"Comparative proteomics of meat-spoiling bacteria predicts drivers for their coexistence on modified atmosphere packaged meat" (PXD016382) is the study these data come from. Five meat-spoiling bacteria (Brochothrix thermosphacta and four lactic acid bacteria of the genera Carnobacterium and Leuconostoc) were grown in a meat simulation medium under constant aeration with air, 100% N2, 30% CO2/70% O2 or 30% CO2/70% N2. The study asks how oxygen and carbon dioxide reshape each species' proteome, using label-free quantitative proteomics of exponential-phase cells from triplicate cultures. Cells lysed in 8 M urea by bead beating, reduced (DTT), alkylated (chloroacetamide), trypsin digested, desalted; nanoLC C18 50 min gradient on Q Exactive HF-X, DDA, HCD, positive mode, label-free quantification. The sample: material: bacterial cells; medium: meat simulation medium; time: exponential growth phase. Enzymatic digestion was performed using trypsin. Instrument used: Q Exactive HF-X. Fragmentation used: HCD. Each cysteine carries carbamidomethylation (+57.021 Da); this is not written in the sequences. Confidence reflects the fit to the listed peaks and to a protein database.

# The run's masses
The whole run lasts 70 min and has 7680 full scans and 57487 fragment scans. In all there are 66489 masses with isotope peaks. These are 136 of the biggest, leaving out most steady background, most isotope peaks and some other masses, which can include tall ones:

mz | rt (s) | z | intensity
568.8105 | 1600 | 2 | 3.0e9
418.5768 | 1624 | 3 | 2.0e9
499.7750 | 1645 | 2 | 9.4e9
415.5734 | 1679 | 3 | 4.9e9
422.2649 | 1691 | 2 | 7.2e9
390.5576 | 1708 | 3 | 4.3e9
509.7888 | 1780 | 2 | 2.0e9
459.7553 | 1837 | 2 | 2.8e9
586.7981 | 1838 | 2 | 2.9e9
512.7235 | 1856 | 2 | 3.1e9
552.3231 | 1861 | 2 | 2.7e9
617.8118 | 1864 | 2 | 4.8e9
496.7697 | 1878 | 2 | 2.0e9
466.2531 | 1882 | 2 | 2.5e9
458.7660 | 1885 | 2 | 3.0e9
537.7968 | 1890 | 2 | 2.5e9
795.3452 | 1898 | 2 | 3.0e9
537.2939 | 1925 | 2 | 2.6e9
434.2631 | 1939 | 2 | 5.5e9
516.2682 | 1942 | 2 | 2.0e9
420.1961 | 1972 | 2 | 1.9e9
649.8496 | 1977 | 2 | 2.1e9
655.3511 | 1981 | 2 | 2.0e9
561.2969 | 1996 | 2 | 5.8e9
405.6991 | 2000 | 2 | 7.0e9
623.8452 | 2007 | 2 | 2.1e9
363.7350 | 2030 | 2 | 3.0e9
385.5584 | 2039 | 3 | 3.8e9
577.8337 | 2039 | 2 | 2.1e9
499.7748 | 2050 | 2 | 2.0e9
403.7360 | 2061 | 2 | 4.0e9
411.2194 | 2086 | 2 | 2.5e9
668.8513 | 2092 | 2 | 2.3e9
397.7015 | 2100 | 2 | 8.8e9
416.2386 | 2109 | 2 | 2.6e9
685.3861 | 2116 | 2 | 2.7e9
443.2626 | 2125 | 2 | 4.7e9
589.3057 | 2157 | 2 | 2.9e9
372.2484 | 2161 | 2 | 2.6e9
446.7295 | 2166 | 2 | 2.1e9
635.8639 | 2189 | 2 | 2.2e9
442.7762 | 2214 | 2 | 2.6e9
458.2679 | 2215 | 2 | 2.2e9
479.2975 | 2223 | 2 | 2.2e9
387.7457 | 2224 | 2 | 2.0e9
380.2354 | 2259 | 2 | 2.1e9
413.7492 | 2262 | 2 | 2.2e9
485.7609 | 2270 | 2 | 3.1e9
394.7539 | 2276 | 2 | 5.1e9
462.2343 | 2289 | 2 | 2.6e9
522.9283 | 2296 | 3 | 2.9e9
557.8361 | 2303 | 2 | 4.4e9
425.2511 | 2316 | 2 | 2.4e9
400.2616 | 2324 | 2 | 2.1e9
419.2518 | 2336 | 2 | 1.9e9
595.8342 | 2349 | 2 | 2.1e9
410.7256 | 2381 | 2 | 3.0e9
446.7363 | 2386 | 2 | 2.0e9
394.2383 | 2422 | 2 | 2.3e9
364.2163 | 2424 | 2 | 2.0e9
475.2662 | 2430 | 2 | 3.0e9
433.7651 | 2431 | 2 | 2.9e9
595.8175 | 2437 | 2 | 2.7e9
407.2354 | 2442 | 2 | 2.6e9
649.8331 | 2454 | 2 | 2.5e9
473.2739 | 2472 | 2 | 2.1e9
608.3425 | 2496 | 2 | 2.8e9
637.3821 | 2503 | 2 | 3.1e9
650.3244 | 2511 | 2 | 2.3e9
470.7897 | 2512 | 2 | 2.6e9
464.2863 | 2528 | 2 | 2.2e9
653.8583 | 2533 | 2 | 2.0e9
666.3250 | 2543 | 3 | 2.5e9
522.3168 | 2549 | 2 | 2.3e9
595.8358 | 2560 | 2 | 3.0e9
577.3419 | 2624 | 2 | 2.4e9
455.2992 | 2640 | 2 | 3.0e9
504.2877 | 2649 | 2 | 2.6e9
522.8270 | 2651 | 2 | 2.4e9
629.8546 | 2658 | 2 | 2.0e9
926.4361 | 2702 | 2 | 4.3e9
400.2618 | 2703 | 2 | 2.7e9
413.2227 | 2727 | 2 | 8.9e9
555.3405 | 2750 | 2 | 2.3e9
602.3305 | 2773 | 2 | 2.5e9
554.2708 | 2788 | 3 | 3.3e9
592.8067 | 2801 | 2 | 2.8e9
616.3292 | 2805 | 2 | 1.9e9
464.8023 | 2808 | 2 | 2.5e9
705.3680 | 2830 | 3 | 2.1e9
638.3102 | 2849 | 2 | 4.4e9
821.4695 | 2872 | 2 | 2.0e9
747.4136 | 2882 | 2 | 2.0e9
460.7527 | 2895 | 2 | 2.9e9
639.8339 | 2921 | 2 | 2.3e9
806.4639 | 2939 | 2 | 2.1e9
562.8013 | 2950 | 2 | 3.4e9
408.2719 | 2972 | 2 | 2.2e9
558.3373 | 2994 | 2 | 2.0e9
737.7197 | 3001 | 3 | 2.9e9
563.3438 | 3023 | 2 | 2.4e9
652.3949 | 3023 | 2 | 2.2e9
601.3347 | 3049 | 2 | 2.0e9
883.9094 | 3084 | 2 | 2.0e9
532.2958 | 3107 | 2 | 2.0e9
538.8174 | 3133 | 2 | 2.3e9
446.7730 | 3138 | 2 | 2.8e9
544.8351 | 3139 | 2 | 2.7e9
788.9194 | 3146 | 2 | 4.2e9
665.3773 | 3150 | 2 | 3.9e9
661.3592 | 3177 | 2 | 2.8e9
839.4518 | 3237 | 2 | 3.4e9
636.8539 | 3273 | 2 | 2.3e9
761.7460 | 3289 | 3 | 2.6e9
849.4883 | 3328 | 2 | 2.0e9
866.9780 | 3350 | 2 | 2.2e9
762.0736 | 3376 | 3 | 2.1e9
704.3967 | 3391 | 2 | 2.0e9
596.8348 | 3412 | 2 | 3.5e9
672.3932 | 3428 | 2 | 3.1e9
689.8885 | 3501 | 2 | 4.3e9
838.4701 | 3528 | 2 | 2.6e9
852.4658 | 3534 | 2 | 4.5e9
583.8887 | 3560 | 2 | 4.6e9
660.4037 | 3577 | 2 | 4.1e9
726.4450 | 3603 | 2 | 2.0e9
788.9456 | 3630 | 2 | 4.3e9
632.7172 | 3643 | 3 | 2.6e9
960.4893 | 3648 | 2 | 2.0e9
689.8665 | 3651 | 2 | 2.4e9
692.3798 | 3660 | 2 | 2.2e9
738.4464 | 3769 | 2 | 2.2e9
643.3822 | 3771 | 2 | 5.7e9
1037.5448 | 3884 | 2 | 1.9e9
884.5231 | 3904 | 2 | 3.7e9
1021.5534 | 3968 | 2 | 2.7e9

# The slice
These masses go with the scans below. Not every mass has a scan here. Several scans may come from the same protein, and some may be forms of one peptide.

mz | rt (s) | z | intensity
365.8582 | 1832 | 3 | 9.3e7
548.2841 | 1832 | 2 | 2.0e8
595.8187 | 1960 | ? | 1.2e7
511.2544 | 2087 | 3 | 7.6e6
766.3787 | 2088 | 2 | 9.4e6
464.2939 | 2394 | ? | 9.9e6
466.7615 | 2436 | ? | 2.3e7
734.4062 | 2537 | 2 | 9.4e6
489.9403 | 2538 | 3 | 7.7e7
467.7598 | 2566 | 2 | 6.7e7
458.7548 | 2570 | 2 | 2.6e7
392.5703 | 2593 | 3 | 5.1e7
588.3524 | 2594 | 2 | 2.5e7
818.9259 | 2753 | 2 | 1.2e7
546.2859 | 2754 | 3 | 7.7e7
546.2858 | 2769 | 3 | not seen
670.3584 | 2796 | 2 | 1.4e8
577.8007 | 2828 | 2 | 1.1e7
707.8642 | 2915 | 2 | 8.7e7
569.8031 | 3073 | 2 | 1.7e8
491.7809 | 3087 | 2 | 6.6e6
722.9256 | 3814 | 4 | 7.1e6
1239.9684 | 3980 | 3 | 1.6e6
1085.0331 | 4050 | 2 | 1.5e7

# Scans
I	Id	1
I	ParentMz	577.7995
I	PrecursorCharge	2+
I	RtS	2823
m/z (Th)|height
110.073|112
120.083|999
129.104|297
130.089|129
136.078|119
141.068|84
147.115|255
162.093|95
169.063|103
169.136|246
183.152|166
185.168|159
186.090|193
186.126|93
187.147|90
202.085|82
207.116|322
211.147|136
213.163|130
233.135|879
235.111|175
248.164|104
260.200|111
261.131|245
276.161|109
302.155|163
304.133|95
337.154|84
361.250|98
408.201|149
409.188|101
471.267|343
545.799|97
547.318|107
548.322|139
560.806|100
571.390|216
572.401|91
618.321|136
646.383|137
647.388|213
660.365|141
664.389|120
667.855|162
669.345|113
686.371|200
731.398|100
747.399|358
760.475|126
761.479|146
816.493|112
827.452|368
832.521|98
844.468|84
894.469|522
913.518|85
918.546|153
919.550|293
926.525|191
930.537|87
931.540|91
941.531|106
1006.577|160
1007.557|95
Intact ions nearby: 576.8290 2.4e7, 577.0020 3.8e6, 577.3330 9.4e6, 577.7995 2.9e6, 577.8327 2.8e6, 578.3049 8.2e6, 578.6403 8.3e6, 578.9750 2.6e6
Possible sequences:
1. M[+15.9949]LFSGDEVLK, 95%
From: ABC transporter ATP-binding protein (ykpA, A0A1D2KY73)
Marked peaks: 147.115: y1 | 260.200: y2 | 660.365: y6 | 747.399: y7 | 894.469: y8 | 1007.557: y9 | 261.131: b2 | 408.201: b3 | 129.104: y1-H2O | 130.089: y1-NH3 | 233.135: a2 | 545.799: p-CH4SO 2+ | 120.083: imm F

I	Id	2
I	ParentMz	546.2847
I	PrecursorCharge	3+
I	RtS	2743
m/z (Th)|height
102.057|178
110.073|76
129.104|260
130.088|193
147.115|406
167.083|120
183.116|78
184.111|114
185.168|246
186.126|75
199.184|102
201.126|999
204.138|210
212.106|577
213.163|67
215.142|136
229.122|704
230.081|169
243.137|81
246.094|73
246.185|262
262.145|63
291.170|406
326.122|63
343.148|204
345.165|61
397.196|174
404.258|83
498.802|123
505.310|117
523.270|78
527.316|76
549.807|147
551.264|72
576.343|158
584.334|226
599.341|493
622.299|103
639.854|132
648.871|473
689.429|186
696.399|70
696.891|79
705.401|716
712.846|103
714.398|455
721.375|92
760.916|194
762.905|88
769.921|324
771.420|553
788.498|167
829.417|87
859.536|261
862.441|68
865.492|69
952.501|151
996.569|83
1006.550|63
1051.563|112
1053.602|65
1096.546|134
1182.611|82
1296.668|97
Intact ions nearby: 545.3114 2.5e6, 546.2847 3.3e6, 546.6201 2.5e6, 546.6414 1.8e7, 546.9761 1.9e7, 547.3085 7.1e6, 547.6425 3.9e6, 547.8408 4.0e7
Possible sequences:
1. VLDNVSFTLDRDDK, 90%
From: ABC transporter ATP-binding protein (ykpA, A0A1D2KY73)
Marked peaks: 147.115: y1 | 262.145: y2 | 862.441: y7 | 1096.546: y9 | 712.846: y12 2+ | 213.163: b2 | 129.104: y1-H2O | 130.088: y1-NH3 | 185.168: a2
Probably co-isolated: VELENGHAVLATISGK (3+, m/z 546.64): 204.138: y2 | 229.122: b2 | 291.170: y3 | 404.258: y4 | 505.310: y5 | 576.343: y6 | 689.429: y7 | 788.498: y8 | 859.536: y9

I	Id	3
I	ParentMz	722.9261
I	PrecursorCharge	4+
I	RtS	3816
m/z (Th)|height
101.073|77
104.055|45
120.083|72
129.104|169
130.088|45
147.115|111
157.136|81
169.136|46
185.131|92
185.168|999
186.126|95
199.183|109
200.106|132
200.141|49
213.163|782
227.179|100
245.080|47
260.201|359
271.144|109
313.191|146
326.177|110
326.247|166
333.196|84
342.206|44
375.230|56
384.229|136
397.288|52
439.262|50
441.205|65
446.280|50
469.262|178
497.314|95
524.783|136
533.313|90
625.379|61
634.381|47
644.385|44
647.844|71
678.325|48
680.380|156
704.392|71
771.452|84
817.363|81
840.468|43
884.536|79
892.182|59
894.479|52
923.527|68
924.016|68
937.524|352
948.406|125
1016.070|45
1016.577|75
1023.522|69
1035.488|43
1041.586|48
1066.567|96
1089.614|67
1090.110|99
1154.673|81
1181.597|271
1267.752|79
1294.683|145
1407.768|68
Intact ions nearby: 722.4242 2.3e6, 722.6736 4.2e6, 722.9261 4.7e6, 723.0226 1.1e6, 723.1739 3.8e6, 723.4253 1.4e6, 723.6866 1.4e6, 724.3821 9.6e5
Possible sequences:
1. VLLAQALFGKPDILLLDEPTNHLDLK selected as M+2, 98%
From: ABC transporter ATP-binding protein (ykpA, A0A1D2KY73)
Marked peaks: 147.115: y1 | 260.201: y2 | 375.230: y3 | 625.379: y5 | 313.191: y5 2+ | 840.468: y7 | 937.524: y8 | 469.262: y8 2+ | 1066.567: y9 | 1181.597: y10 | 1294.683: y11 | 647.844: y11 2+ | 1407.768: y12 | 704.392: y12 2+ | 1016.070: y18 2+ | 1089.614: y19 2+ | 892.182: y24 3+ | 213.163: b2 | 326.247: b3 | 397.288: b4 | 129.104: y1-H2O | 130.088: y1-NH3 | 524.783: y9-H2O 2+ | 185.168: a2 | 157.136: internal LA-CO | 185.131: internal LA | 186.126: internal GK | 199.183: internal LL-CO | 200.106: internal AQ | 227.179: internal LL | 245.080: internal DE | 271.144: internal AQA | 326.177: internal PDI | 333.196: internal FGK | 342.206: internal DIL | 384.229: internal LAQA | 439.262: internal PDIL | 446.280: internal LFGK | 101.073: imm Q | 120.083: imm F | 1016.577: y18 2+ isotope | 1090.110: y19 2+ isotope

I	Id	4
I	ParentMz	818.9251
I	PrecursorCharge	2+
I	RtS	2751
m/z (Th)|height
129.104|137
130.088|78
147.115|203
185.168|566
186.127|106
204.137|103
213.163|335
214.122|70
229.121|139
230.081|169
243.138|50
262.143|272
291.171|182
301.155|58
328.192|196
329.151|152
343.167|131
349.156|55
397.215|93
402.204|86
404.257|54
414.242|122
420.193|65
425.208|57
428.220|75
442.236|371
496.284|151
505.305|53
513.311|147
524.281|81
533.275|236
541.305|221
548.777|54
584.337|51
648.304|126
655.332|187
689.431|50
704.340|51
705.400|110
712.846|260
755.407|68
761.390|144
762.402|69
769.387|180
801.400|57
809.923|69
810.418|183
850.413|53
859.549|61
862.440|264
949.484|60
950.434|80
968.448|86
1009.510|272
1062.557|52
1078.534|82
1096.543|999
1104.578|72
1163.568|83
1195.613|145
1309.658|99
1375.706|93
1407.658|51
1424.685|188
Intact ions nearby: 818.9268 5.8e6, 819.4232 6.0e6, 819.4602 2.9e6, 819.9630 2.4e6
The same neutral mass as scan 2, in a different charge state and at about the same time. Recurring here: scan 2's b2, y1, y2, y7, y9 and y12 2+.
Possible sequences:
1. VLDNVSFTLDRDDK, 99%
From: ABC transporter ATP-binding protein (ykpA, A0A1D2KY73)
Marked peaks: 147.115: y1 | 262.143: y2 | 533.275: y4 | 648.304: y5 | 761.390: y6 | 862.440: y7 | 1009.510: y8 | 1096.543: y9 | 548.777: y9 2+ | 1195.613: y10 | 1309.658: y11 | 655.332: y11 2+ | 1424.685: y12 | 712.846: y12 2+ | 769.387: y13 2+ | 213.163: b2 | 328.192: b3 | 442.236: b4 | 541.305: b5 | 1104.578: b10 | 1375.706: b12 | 129.104: y1-H2O | 130.088: y1-NH3 | 1078.534: y9-H2O | 1407.658: y12-NH3 | 704.340: y12-NH3 2+ | 425.208: b4-NH3 | 524.281: b5-NH3 | 185.168: a2 | 414.242: a4 | 513.311: a5 | 809.923: p-H2O 2+ | 810.418: p-NH3 2+ | 186.127: internal NV-CO | 214.122: internal NV | 230.081: internal DN | 301.155: internal NVS | 329.151: internal DNV | 343.167: internal LDN
Probably co-isolated: VELENGHAVLATISGK (2+, m/z 819.46): 204.137: y2 | 229.121: b2 | 291.171: y3 | 404.257: y4 | 505.305: y5 | 689.431: y7 | 850.413: b8 | 949.484: b9

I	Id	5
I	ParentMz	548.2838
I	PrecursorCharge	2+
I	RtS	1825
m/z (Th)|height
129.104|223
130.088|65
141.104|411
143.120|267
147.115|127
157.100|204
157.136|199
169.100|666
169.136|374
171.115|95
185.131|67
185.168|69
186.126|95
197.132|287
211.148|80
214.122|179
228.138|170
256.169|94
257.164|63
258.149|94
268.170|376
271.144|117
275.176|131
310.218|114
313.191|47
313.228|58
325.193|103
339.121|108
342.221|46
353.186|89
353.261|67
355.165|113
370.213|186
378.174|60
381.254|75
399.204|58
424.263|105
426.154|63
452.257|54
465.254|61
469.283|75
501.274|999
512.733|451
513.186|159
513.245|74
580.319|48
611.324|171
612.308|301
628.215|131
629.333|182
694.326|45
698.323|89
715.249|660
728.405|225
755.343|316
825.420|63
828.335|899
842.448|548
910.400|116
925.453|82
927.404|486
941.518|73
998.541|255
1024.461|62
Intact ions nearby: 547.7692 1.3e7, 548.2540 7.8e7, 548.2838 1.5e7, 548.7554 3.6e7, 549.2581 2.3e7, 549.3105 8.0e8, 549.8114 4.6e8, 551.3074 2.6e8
Possible sequences:
1. GLGIGPSDHDK, 90%
From: ABC transporter ATP-binding protein (ykpA, A0A1D2KY73)
Marked peaks: 147.115: y1 | 399.204: y3 | 698.323: y6 | 755.343: y7 | 378.174: y7 2+ | 925.453: y9 | 171.115: b2 | 228.138: b3 | 129.104: y1-H2O | 130.088: y1-NH3 | 143.120: a2

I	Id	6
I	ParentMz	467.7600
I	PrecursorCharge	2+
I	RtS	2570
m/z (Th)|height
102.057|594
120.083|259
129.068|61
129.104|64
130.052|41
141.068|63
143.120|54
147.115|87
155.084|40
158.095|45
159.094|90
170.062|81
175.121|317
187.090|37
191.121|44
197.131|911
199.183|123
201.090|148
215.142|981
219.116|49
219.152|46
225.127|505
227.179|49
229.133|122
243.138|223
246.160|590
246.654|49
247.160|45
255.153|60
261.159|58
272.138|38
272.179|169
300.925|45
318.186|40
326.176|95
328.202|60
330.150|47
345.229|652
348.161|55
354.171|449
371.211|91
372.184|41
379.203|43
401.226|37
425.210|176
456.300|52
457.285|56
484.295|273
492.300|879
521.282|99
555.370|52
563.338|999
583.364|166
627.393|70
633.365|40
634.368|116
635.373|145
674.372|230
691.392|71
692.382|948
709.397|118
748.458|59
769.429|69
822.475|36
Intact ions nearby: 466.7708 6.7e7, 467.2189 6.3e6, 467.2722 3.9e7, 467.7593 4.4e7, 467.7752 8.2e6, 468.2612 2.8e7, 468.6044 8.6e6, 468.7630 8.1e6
Possible sequences:
1. ELEAFVAR, 99%
From: ABC transporter ATP-binding protein (ykpA, A0A1D2KY73)
Marked peaks: 175.121: y1 | 246.160: y2 | 345.229: y3 | 492.300: y4 | 246.654: y4 2+ | 563.338: y5 | 692.382: y6 | 243.138: b2 | 372.184: b3 | 158.095: y1-NH3 | 229.133: y2-NH3 | 328.202: y3-NH3 | 674.372: y6-H2O | 225.127: b2-H2O | 354.171: b3-H2O | 425.210: b4-H2O | 102.057: a1 | 215.142: a2 | 191.121: internal AF-CO | 201.090: internal EA | 219.116: internal AF | 318.186: internal AFV | 330.150: internal EAF-H2O | 348.161: internal EAF | 120.083: imm F

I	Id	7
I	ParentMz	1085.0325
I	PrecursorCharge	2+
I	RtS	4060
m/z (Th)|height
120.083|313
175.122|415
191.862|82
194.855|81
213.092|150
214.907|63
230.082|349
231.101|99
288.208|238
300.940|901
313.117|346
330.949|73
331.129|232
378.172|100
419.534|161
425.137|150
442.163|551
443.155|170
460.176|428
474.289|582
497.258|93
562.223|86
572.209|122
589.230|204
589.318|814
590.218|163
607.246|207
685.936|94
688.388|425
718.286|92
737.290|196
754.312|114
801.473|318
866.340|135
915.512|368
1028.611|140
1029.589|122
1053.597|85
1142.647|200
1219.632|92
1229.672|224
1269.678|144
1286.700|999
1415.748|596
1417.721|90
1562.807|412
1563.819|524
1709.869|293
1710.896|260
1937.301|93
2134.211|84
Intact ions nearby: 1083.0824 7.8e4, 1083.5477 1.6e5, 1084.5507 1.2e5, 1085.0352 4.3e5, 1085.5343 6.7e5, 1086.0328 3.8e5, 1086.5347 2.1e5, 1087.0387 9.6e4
Possible sequences:
1. DNTEFFEGSNLNLVDWLR, 99%
From: ABC transporter ATP-binding protein (ykpA, A0A1D2KY73)
Marked peaks: 175.122: y1 | 288.208: y2 | 474.289: y3 | 589.318: y4 | 688.388: y5 | 801.473: y6 | 915.512: y7 | 1028.611: y8 | 1142.647: y9 | 1229.672: y10 | 1286.700: y11 | 1415.748: y12 | 1562.807: y13 | 1709.869: y14 | 230.082: b2 | 331.129: b3 | 460.176: b4 | 607.246: b5 | 754.312: b6 | 1269.678: y11-NH3 | 313.117: b3-H2O | 442.163: b4-H2O | 443.155: b4-NH3 | 589.230: b5-H2O | 590.218: b5-NH3 | 737.290: b6-NH3 | 866.340: b7-NH3 | 213.092: internal TE-H2O | 231.101: internal TE | 378.172: internal TEF | 120.083: imm F | 1563.819: y13 isotope

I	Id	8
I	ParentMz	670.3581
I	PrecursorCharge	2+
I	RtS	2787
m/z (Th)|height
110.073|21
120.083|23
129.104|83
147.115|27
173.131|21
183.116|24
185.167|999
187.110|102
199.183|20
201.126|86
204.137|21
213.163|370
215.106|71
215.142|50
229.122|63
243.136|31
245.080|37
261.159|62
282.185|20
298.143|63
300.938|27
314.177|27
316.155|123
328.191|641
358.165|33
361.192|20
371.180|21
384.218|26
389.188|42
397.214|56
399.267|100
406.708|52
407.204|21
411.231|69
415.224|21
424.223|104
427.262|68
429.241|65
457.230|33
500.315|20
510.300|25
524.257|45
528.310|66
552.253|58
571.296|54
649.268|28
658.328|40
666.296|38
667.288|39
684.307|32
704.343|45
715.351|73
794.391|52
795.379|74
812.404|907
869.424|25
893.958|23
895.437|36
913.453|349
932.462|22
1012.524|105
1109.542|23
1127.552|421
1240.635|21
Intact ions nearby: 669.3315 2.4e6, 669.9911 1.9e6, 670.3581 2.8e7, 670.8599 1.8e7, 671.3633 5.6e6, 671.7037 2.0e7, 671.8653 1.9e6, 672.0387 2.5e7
Possible sequences:
1. VIDVTPGSFYNK, 99%
From: ABC transporter ATP-binding protein (ykpA, A0A1D2KY73)
Marked peaks: 147.115: y1 | 261.159: y2 | 424.223: y3 | 571.296: y4 | 658.328: y5 | 715.351: y6 | 812.404: y7 | 406.708: y7 2+ | 913.453: y8 | 457.230: y8 2+ | 1012.524: y9 | 1127.552: y10 | 1240.635: y11 | 213.163: b2 | 328.191: b3 | 427.262: b4 | 528.310: b5 | 129.104: y1-H2O | 794.391: y7-H2O | 795.379: y7-NH3 | 895.437: y8-H2O | 1109.542: y10-H2O | 510.300: b5-H2O | 185.167: a2 | 399.267: a4 | 500.315: a5 | 173.131: internal VT-CO | 183.116: internal VT-H2O | 187.110: internal DV-CO | 201.126: internal VT | 215.106: internal DV | 229.122: internal ID | 298.143: internal DVT-H2O | 316.155: internal DVT | 389.188: internal PGSF | 429.241: internal IDVT | 552.253: internal PGSFY | 666.296: internal PGSFYN | 120.083: imm F

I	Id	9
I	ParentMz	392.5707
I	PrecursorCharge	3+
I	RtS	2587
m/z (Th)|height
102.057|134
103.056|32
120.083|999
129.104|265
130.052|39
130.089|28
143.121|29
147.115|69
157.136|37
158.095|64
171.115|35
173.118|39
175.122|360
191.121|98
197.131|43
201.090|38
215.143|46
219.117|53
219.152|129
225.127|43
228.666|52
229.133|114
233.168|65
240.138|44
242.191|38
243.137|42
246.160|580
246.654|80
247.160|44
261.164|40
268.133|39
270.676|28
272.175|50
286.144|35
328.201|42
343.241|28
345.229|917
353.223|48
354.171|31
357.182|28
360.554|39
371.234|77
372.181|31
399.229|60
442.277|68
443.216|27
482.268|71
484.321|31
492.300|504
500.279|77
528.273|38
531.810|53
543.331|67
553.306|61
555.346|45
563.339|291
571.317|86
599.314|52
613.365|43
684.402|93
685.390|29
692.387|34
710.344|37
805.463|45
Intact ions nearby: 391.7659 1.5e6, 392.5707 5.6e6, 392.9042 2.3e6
Relative to scan 6, the neutral mass is about 241.18 Da heavier. Recurring here: that scan's y1, y2, y3, y4, y4 2+, y5 and y6. Moved by the same mass: scan 6's b2 to 484.321 (b4 here), b3 to 613.365 (b5 here).
Possible sequences:
1. IKELEAFVAR, 99%
From: ABC transporter ATP-binding protein (ykpA, A0A1D2KY73)
Marked peaks: 175.122: y1 | 246.160: y2 | 345.229: y3 | 173.118: y3 2+ | 492.300: y4 | 246.654: y4 2+ | 563.339: y5 | 692.387: y6 | 805.463: y7 | 531.810: y9 2+ | 242.191: b2 | 371.234: b3 | 484.321: b4 | 613.365: b5 | 684.402: b6 | 158.095: y1-NH3 | 229.133: y2-NH3 | 328.201: y3-NH3 | 353.223: b3-H2O | 343.241: a3 | 143.121: internal VA-CO | 171.115: internal VA | 191.121: internal AF-CO | 201.090: internal EA | 215.143: internal EL-CO | 219.117: internal AF | 225.127: internal EL-H2O | 243.137: internal EL | 354.171: internal ELE-H2O | 372.181: internal ELE | 500.279: internal KELE | 102.057: imm E | 120.083: imm F

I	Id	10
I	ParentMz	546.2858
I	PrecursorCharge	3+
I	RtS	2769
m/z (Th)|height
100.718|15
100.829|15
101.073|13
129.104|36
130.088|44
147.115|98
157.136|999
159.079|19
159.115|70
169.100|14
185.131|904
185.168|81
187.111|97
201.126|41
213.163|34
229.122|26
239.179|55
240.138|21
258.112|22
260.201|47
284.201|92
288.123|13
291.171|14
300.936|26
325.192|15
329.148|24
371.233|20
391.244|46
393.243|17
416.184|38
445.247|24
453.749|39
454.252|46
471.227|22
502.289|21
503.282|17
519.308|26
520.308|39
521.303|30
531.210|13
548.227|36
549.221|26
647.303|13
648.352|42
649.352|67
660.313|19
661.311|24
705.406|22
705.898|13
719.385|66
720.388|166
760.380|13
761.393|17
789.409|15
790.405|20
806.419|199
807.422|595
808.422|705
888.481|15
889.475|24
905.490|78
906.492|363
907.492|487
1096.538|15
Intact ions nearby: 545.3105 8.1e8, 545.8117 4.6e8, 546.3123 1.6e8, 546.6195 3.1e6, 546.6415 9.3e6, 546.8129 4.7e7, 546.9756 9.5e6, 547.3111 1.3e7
The same neutral mass as scan 4, at another charge and at about the same time. Shared peaks include scan 4's b2, y1, y6 and y9.
Possible sequences:
1. VLDNVSFTLDRDDK, 90%
From: ABC transporter ATP-binding protein (ykpA, A0A1D2KY73)
Marked peaks: 147.115: y1 | 761.393: y6 | 1096.538: y9 | 213.163: b2 | 130.088: y1-NH3 | 760.380: y13-H2O 2+ | 185.168: a2

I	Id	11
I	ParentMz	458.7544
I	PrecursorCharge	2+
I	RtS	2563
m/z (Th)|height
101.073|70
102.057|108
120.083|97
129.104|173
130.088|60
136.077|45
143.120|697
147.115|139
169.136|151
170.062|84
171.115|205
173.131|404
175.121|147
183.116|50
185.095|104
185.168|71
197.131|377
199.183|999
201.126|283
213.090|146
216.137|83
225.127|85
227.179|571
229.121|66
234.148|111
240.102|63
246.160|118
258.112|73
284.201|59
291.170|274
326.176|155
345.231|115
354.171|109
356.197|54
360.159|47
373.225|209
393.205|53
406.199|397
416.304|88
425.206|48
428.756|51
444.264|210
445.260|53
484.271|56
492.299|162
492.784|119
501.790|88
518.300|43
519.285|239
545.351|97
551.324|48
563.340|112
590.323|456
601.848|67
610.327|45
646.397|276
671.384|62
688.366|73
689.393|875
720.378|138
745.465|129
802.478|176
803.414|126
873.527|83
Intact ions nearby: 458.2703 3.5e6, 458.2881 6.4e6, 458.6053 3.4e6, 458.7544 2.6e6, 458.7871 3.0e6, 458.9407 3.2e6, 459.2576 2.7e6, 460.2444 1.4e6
Possible sequences:
1. [-18.0106]-ELEAFVAR, 40%
From: ABC transporter ATP-binding protein (ykpA, A0A1D2KY73), if the peptide is right
Marked peaks: 175.121: y1 | 246.160: y2 | 345.231: y3 | 492.299: y4 | 563.340: y5 | 225.127: b2 | 354.171: b3 | 425.206: b4 | 197.131: a2 | 326.176: a3 | 102.057: imm E | 120.083: imm F

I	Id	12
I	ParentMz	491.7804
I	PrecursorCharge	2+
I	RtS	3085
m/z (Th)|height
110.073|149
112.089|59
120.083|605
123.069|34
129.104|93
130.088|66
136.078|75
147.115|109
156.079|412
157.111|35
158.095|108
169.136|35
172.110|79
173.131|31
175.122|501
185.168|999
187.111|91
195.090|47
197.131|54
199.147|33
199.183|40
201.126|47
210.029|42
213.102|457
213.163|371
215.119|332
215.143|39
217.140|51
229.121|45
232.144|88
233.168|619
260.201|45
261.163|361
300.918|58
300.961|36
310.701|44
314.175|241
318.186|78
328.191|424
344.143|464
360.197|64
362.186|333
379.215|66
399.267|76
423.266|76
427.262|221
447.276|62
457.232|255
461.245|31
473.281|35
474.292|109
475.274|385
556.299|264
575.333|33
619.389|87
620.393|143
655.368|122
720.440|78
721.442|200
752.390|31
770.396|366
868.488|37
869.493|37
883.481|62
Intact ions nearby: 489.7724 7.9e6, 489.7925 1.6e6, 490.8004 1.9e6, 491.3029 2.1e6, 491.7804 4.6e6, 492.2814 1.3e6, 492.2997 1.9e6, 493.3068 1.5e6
Possible sequences:
1. VLDVVIMGH, 99%
From: ABC transporter ATP-binding protein (ykpA, A0A1D2KY73)
Marked peaks: 156.079: y1 | 213.102: y2 | 344.143: y3 | 457.232: y4 | 229.121: y4 2+ | 556.299: y5 | 655.368: y6 | 770.396: y7 | 883.481: y8 | 213.163: b2 | 328.191: b3 | 427.262: b4 | 195.090: y2-H2O | 752.390: y7-H2O | 185.168: a2 | 399.267: a4 | 199.147: internal VV | 314.175: internal DVV | 110.073: imm H

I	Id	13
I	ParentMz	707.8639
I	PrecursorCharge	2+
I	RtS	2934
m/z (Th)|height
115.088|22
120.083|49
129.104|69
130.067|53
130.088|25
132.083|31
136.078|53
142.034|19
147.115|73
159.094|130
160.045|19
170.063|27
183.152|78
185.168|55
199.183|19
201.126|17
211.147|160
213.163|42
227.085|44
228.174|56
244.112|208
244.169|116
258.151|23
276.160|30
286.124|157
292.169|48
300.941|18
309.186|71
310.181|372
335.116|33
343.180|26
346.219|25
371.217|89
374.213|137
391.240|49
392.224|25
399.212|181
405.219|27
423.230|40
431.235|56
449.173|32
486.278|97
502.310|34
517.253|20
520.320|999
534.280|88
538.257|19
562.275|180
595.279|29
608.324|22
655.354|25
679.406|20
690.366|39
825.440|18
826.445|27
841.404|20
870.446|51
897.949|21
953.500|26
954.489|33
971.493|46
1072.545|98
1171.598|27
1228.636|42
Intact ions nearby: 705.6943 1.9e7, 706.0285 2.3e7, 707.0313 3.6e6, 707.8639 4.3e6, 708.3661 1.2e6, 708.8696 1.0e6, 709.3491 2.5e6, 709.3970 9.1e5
Possible sequences:
1. WGVTTSQTYFPK, 99%
From: ABC transporter ATP-binding protein (ykpA, A0A1D2KY73)
Marked peaks: 147.115: y1 | 244.169: y2 | 391.240: y3 | 655.354: y5 | 870.446: y7 | 971.493: y8 | 1072.545: y9 | 1228.636: y11 | 244.112: b2 | 343.180: b3 | 129.104: y1-H2O | 130.088: y1-NH3 | 374.213: y3-NH3 | 258.151: internal GVT | 120.083: imm F | 136.078: imm Y | 159.094: imm W

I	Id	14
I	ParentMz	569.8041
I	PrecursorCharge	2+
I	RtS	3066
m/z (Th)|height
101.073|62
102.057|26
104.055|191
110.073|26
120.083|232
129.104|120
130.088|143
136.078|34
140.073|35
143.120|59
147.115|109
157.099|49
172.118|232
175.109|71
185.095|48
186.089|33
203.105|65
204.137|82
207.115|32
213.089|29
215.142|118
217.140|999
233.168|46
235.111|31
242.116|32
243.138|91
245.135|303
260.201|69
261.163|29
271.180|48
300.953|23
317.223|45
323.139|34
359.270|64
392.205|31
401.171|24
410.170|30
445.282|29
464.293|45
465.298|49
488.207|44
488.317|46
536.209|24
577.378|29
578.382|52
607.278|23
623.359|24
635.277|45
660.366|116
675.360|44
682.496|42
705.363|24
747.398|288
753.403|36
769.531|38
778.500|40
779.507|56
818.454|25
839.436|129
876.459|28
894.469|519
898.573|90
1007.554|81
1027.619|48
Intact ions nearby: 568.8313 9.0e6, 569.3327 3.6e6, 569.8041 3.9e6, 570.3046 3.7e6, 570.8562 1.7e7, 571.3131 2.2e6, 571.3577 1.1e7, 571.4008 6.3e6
Against scan 1, the neutral mass is about 15.99 Da lighter. Shared peaks include scan 1's y1, y2, y6, y7, y8 and y9. Shifted by that mass: that scan's b2 to 245.135, b3 to 392.205.
Possible sequences:
1. MLFSGDEVLK, 99%
From: ABC transporter ATP-binding protein (ykpA, A0A1D2KY73)
Marked peaks: 147.115: y1 | 260.201: y2 | 359.270: y3 | 488.317: y4 | 660.366: y6 | 747.398: y7 | 894.469: y8 | 1007.554: y9 | 245.135: b2 | 392.205: b3 | 129.104: y1-H2O | 130.088: y1-NH3 | 876.459: y8-H2O | 217.140: a2 | 207.115: internal FS-CO | 233.168: internal LF-CO | 235.111: internal FS | 261.163: internal LF | 401.171: internal GDEV | 102.057: imm E | 104.055: imm M | 120.083: imm F

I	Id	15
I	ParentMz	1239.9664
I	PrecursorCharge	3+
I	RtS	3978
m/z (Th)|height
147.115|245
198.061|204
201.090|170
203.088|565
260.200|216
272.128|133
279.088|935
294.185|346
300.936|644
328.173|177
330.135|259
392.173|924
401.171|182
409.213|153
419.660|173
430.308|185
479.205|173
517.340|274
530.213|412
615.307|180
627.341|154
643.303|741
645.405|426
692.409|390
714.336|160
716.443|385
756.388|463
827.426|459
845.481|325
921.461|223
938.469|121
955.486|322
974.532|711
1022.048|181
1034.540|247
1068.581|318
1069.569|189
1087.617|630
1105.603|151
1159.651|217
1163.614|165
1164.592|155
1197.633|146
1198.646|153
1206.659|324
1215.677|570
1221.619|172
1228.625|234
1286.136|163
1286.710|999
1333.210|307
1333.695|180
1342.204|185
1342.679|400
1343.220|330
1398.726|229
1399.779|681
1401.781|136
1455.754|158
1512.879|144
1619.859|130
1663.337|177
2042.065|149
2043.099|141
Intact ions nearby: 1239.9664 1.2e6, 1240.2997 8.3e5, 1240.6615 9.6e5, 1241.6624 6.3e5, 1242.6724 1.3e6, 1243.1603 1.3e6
Possible sequences:
1. MM[+15.9949]LSGGNTLILDEPTN[+0.9840]HLDLESITALNDGLLDFK, 50%
2. M[+15.9949]MLSGGNTLILDEPTNHLDLESITALNDGLLDFK selected as M+1, 15%
3. M[+15.9949]MLSGGNTLILDEPTN[+0.9840]HLDLESITALNDGLLDFK, 10%
4. M[+15.9949]MLSGGN[+0.9840]TLILDEPTNHLDLESITALNDGLLDFK, 5%
From: ABC transporter ATP-binding protein (ykpA, A0A1D2KY73), if the peptide is right
Marked peaks (first sequence): 147.115: y1 | 294.185: y2 | 409.213: y3 | 692.409: y6 | 921.461: y8 | 1105.603: y10 | 1206.659: y11 | 1228.625: y22 2+ | 1286.136: y23 2+ | 1342.679: y24 2+ | 1455.754: y26 2+ | 279.088: b2 | 392.173: b3 | 479.205: b4 | 1333.695: y24-H2O 2+ | 328.173: b3-CH4SO

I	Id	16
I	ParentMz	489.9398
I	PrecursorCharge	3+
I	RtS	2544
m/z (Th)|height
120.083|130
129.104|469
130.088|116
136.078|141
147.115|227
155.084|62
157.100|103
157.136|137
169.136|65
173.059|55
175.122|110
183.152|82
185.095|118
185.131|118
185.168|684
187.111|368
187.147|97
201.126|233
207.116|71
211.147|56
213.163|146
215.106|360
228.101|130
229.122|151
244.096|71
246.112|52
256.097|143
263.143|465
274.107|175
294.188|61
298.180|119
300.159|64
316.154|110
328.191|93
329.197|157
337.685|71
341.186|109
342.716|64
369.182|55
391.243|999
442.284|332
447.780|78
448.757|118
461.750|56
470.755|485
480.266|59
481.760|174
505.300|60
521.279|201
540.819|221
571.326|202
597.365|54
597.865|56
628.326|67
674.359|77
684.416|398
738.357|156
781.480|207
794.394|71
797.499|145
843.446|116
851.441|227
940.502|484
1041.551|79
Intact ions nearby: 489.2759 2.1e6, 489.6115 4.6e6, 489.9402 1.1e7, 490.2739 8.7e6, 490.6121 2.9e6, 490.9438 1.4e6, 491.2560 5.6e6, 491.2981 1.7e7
Relative to scan 8, the neutral mass is about 128.10 Da heavier. Recurring here: scan 8's b2, b3 and y1. Moved by the same mass, divided by the ion's charge: that scan's y6 to 843.446 (y7 here), y7 to 940.502 (y8 here), y7 2+ to 470.755 (y8 2+ here), y8 to 1041.551 (y9 here), y8 2+ to 521.279 (y9 2+ here).
Possible sequences:
1. VIDVTPGSFYNKK, 99%
From: ABC transporter ATP-binding protein (ykpA, A0A1D2KY73)
Marked peaks: 147.115: y1 | 843.446: y7 | 940.502: y8 | 470.755: y8 2+ | 1041.551: y9 | 521.279: y9 2+ | 628.326: y11 2+ | 213.163: b2 | 328.191: b3 | 129.104: y1-H2O | 130.088: y1-NH3 | 461.750: y8-H2O 2+ | 185.168: a2 | 298.180: internal VTP | 316.154: internal DVT | 120.083: imm F | 136.078: imm Y

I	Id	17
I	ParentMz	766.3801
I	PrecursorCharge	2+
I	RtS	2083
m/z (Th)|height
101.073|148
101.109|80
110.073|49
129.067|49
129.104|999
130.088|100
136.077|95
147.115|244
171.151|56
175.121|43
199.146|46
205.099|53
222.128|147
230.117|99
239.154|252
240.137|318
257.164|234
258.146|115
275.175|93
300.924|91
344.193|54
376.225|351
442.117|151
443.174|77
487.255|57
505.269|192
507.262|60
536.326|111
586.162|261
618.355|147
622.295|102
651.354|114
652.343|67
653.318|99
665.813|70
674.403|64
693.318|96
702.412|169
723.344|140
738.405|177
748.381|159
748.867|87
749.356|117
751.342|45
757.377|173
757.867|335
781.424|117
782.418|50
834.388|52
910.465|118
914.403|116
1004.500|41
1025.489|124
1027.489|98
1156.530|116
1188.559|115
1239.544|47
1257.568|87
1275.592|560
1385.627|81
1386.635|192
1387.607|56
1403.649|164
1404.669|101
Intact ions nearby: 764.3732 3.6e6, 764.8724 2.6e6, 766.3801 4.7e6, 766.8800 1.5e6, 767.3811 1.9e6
Possible sequences:
1. KQSYDEYLETQK, 99%
From: ABC transporter ATP-binding protein (ykpA, A0A1D2KY73)
Marked peaks: 147.115: y1 | 275.175: y2 | 376.225: y3 | 505.269: y4 | 618.355: y5 | 781.424: y6 | 910.465: y7 | 1025.489: y8 | 1188.559: y9 | 1275.592: y10 | 1403.649: y11 | 257.164: b2 | 344.193: b3 | 507.262: b4 | 622.295: b5 | 751.342: b6 | 914.403: b7 | 1027.489: b8 | 1156.530: b9 | 1257.568: b10 | 1385.627: b11 | 693.318: b11 2+ | 129.104: y1-H2O | 130.088: y1-NH3 | 258.146: y2-NH3 | 487.255: y4-H2O | 1386.635: y11-NH3 | 239.154: b2-H2O | 240.137: b2-NH3 | 101.109: a1 | 723.344: a6 | 757.377: p-H2O 2+ | 757.867: p-NH3 2+ | 230.117: internal TQ | 101.073: imm Q | 136.077: imm Y

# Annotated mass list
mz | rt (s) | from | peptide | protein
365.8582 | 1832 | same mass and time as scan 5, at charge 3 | GLGIGPSDHDK | ykpA
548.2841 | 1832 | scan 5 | GLGIGPSDHDK | ykpA
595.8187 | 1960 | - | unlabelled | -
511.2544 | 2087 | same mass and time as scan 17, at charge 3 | KQSYDEYLETQK | ykpA
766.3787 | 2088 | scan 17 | KQSYDEYLETQK | ykpA
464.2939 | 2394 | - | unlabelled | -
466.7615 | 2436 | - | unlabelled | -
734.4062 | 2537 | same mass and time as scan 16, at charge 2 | VIDVTPGSFYNKK | ykpA
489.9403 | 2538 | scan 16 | VIDVTPGSFYNKK | ykpA
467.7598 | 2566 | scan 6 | ELEAFVAR | ykpA
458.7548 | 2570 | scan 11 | [-18.0106]-ELEAFVAR (only a guess) | ykpA, if the peptide is right
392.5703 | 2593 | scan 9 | IKELEAFVAR | ykpA
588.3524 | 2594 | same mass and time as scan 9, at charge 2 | IKELEAFVAR | ykpA
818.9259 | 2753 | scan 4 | VLDNVSFTLDRDDK | ykpA
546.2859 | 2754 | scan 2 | VLDNVSFTLDRDDK | ykpA
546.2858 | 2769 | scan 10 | VLDNVSFTLDRDDK | ykpA
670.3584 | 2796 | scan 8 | VIDVTPGSFYNK | ykpA
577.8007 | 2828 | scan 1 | M[+15.9949]LFSGDEVLK | ykpA
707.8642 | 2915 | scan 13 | WGVTTSQTYFPK | ykpA
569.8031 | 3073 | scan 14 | MLFSGDEVLK | ykpA
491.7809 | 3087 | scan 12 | VLDVVIMGH | ykpA
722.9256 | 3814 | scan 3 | VLLAQALFGKPDILLLDEPTNHLDLK selected as M+2 | ykpA
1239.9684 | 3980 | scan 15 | MM[+15.9949]LSGGNTLILDEPTN[+0.9840]HLDLESITALNDGLLDFK (uncertain) | ykpA, if the peptide is right
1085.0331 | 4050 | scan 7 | DNTEFFEGSNLNLVDWLR | ykpA

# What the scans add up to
- Scans 1, 2, 3, 4, 5, 6, 7, 8, 9, 10, 12, 13, 14, 16 and 17: 12 peptides of ABC transporter ATP-binding protein (ykpA, A0A1D2KY73). These scans cover residues 82-90, 142-152, 165-190, 263-272, 335-348, 378-407, 426-435 and 506-529 of its 529 residues. Scans 11 and 15 may belong here too.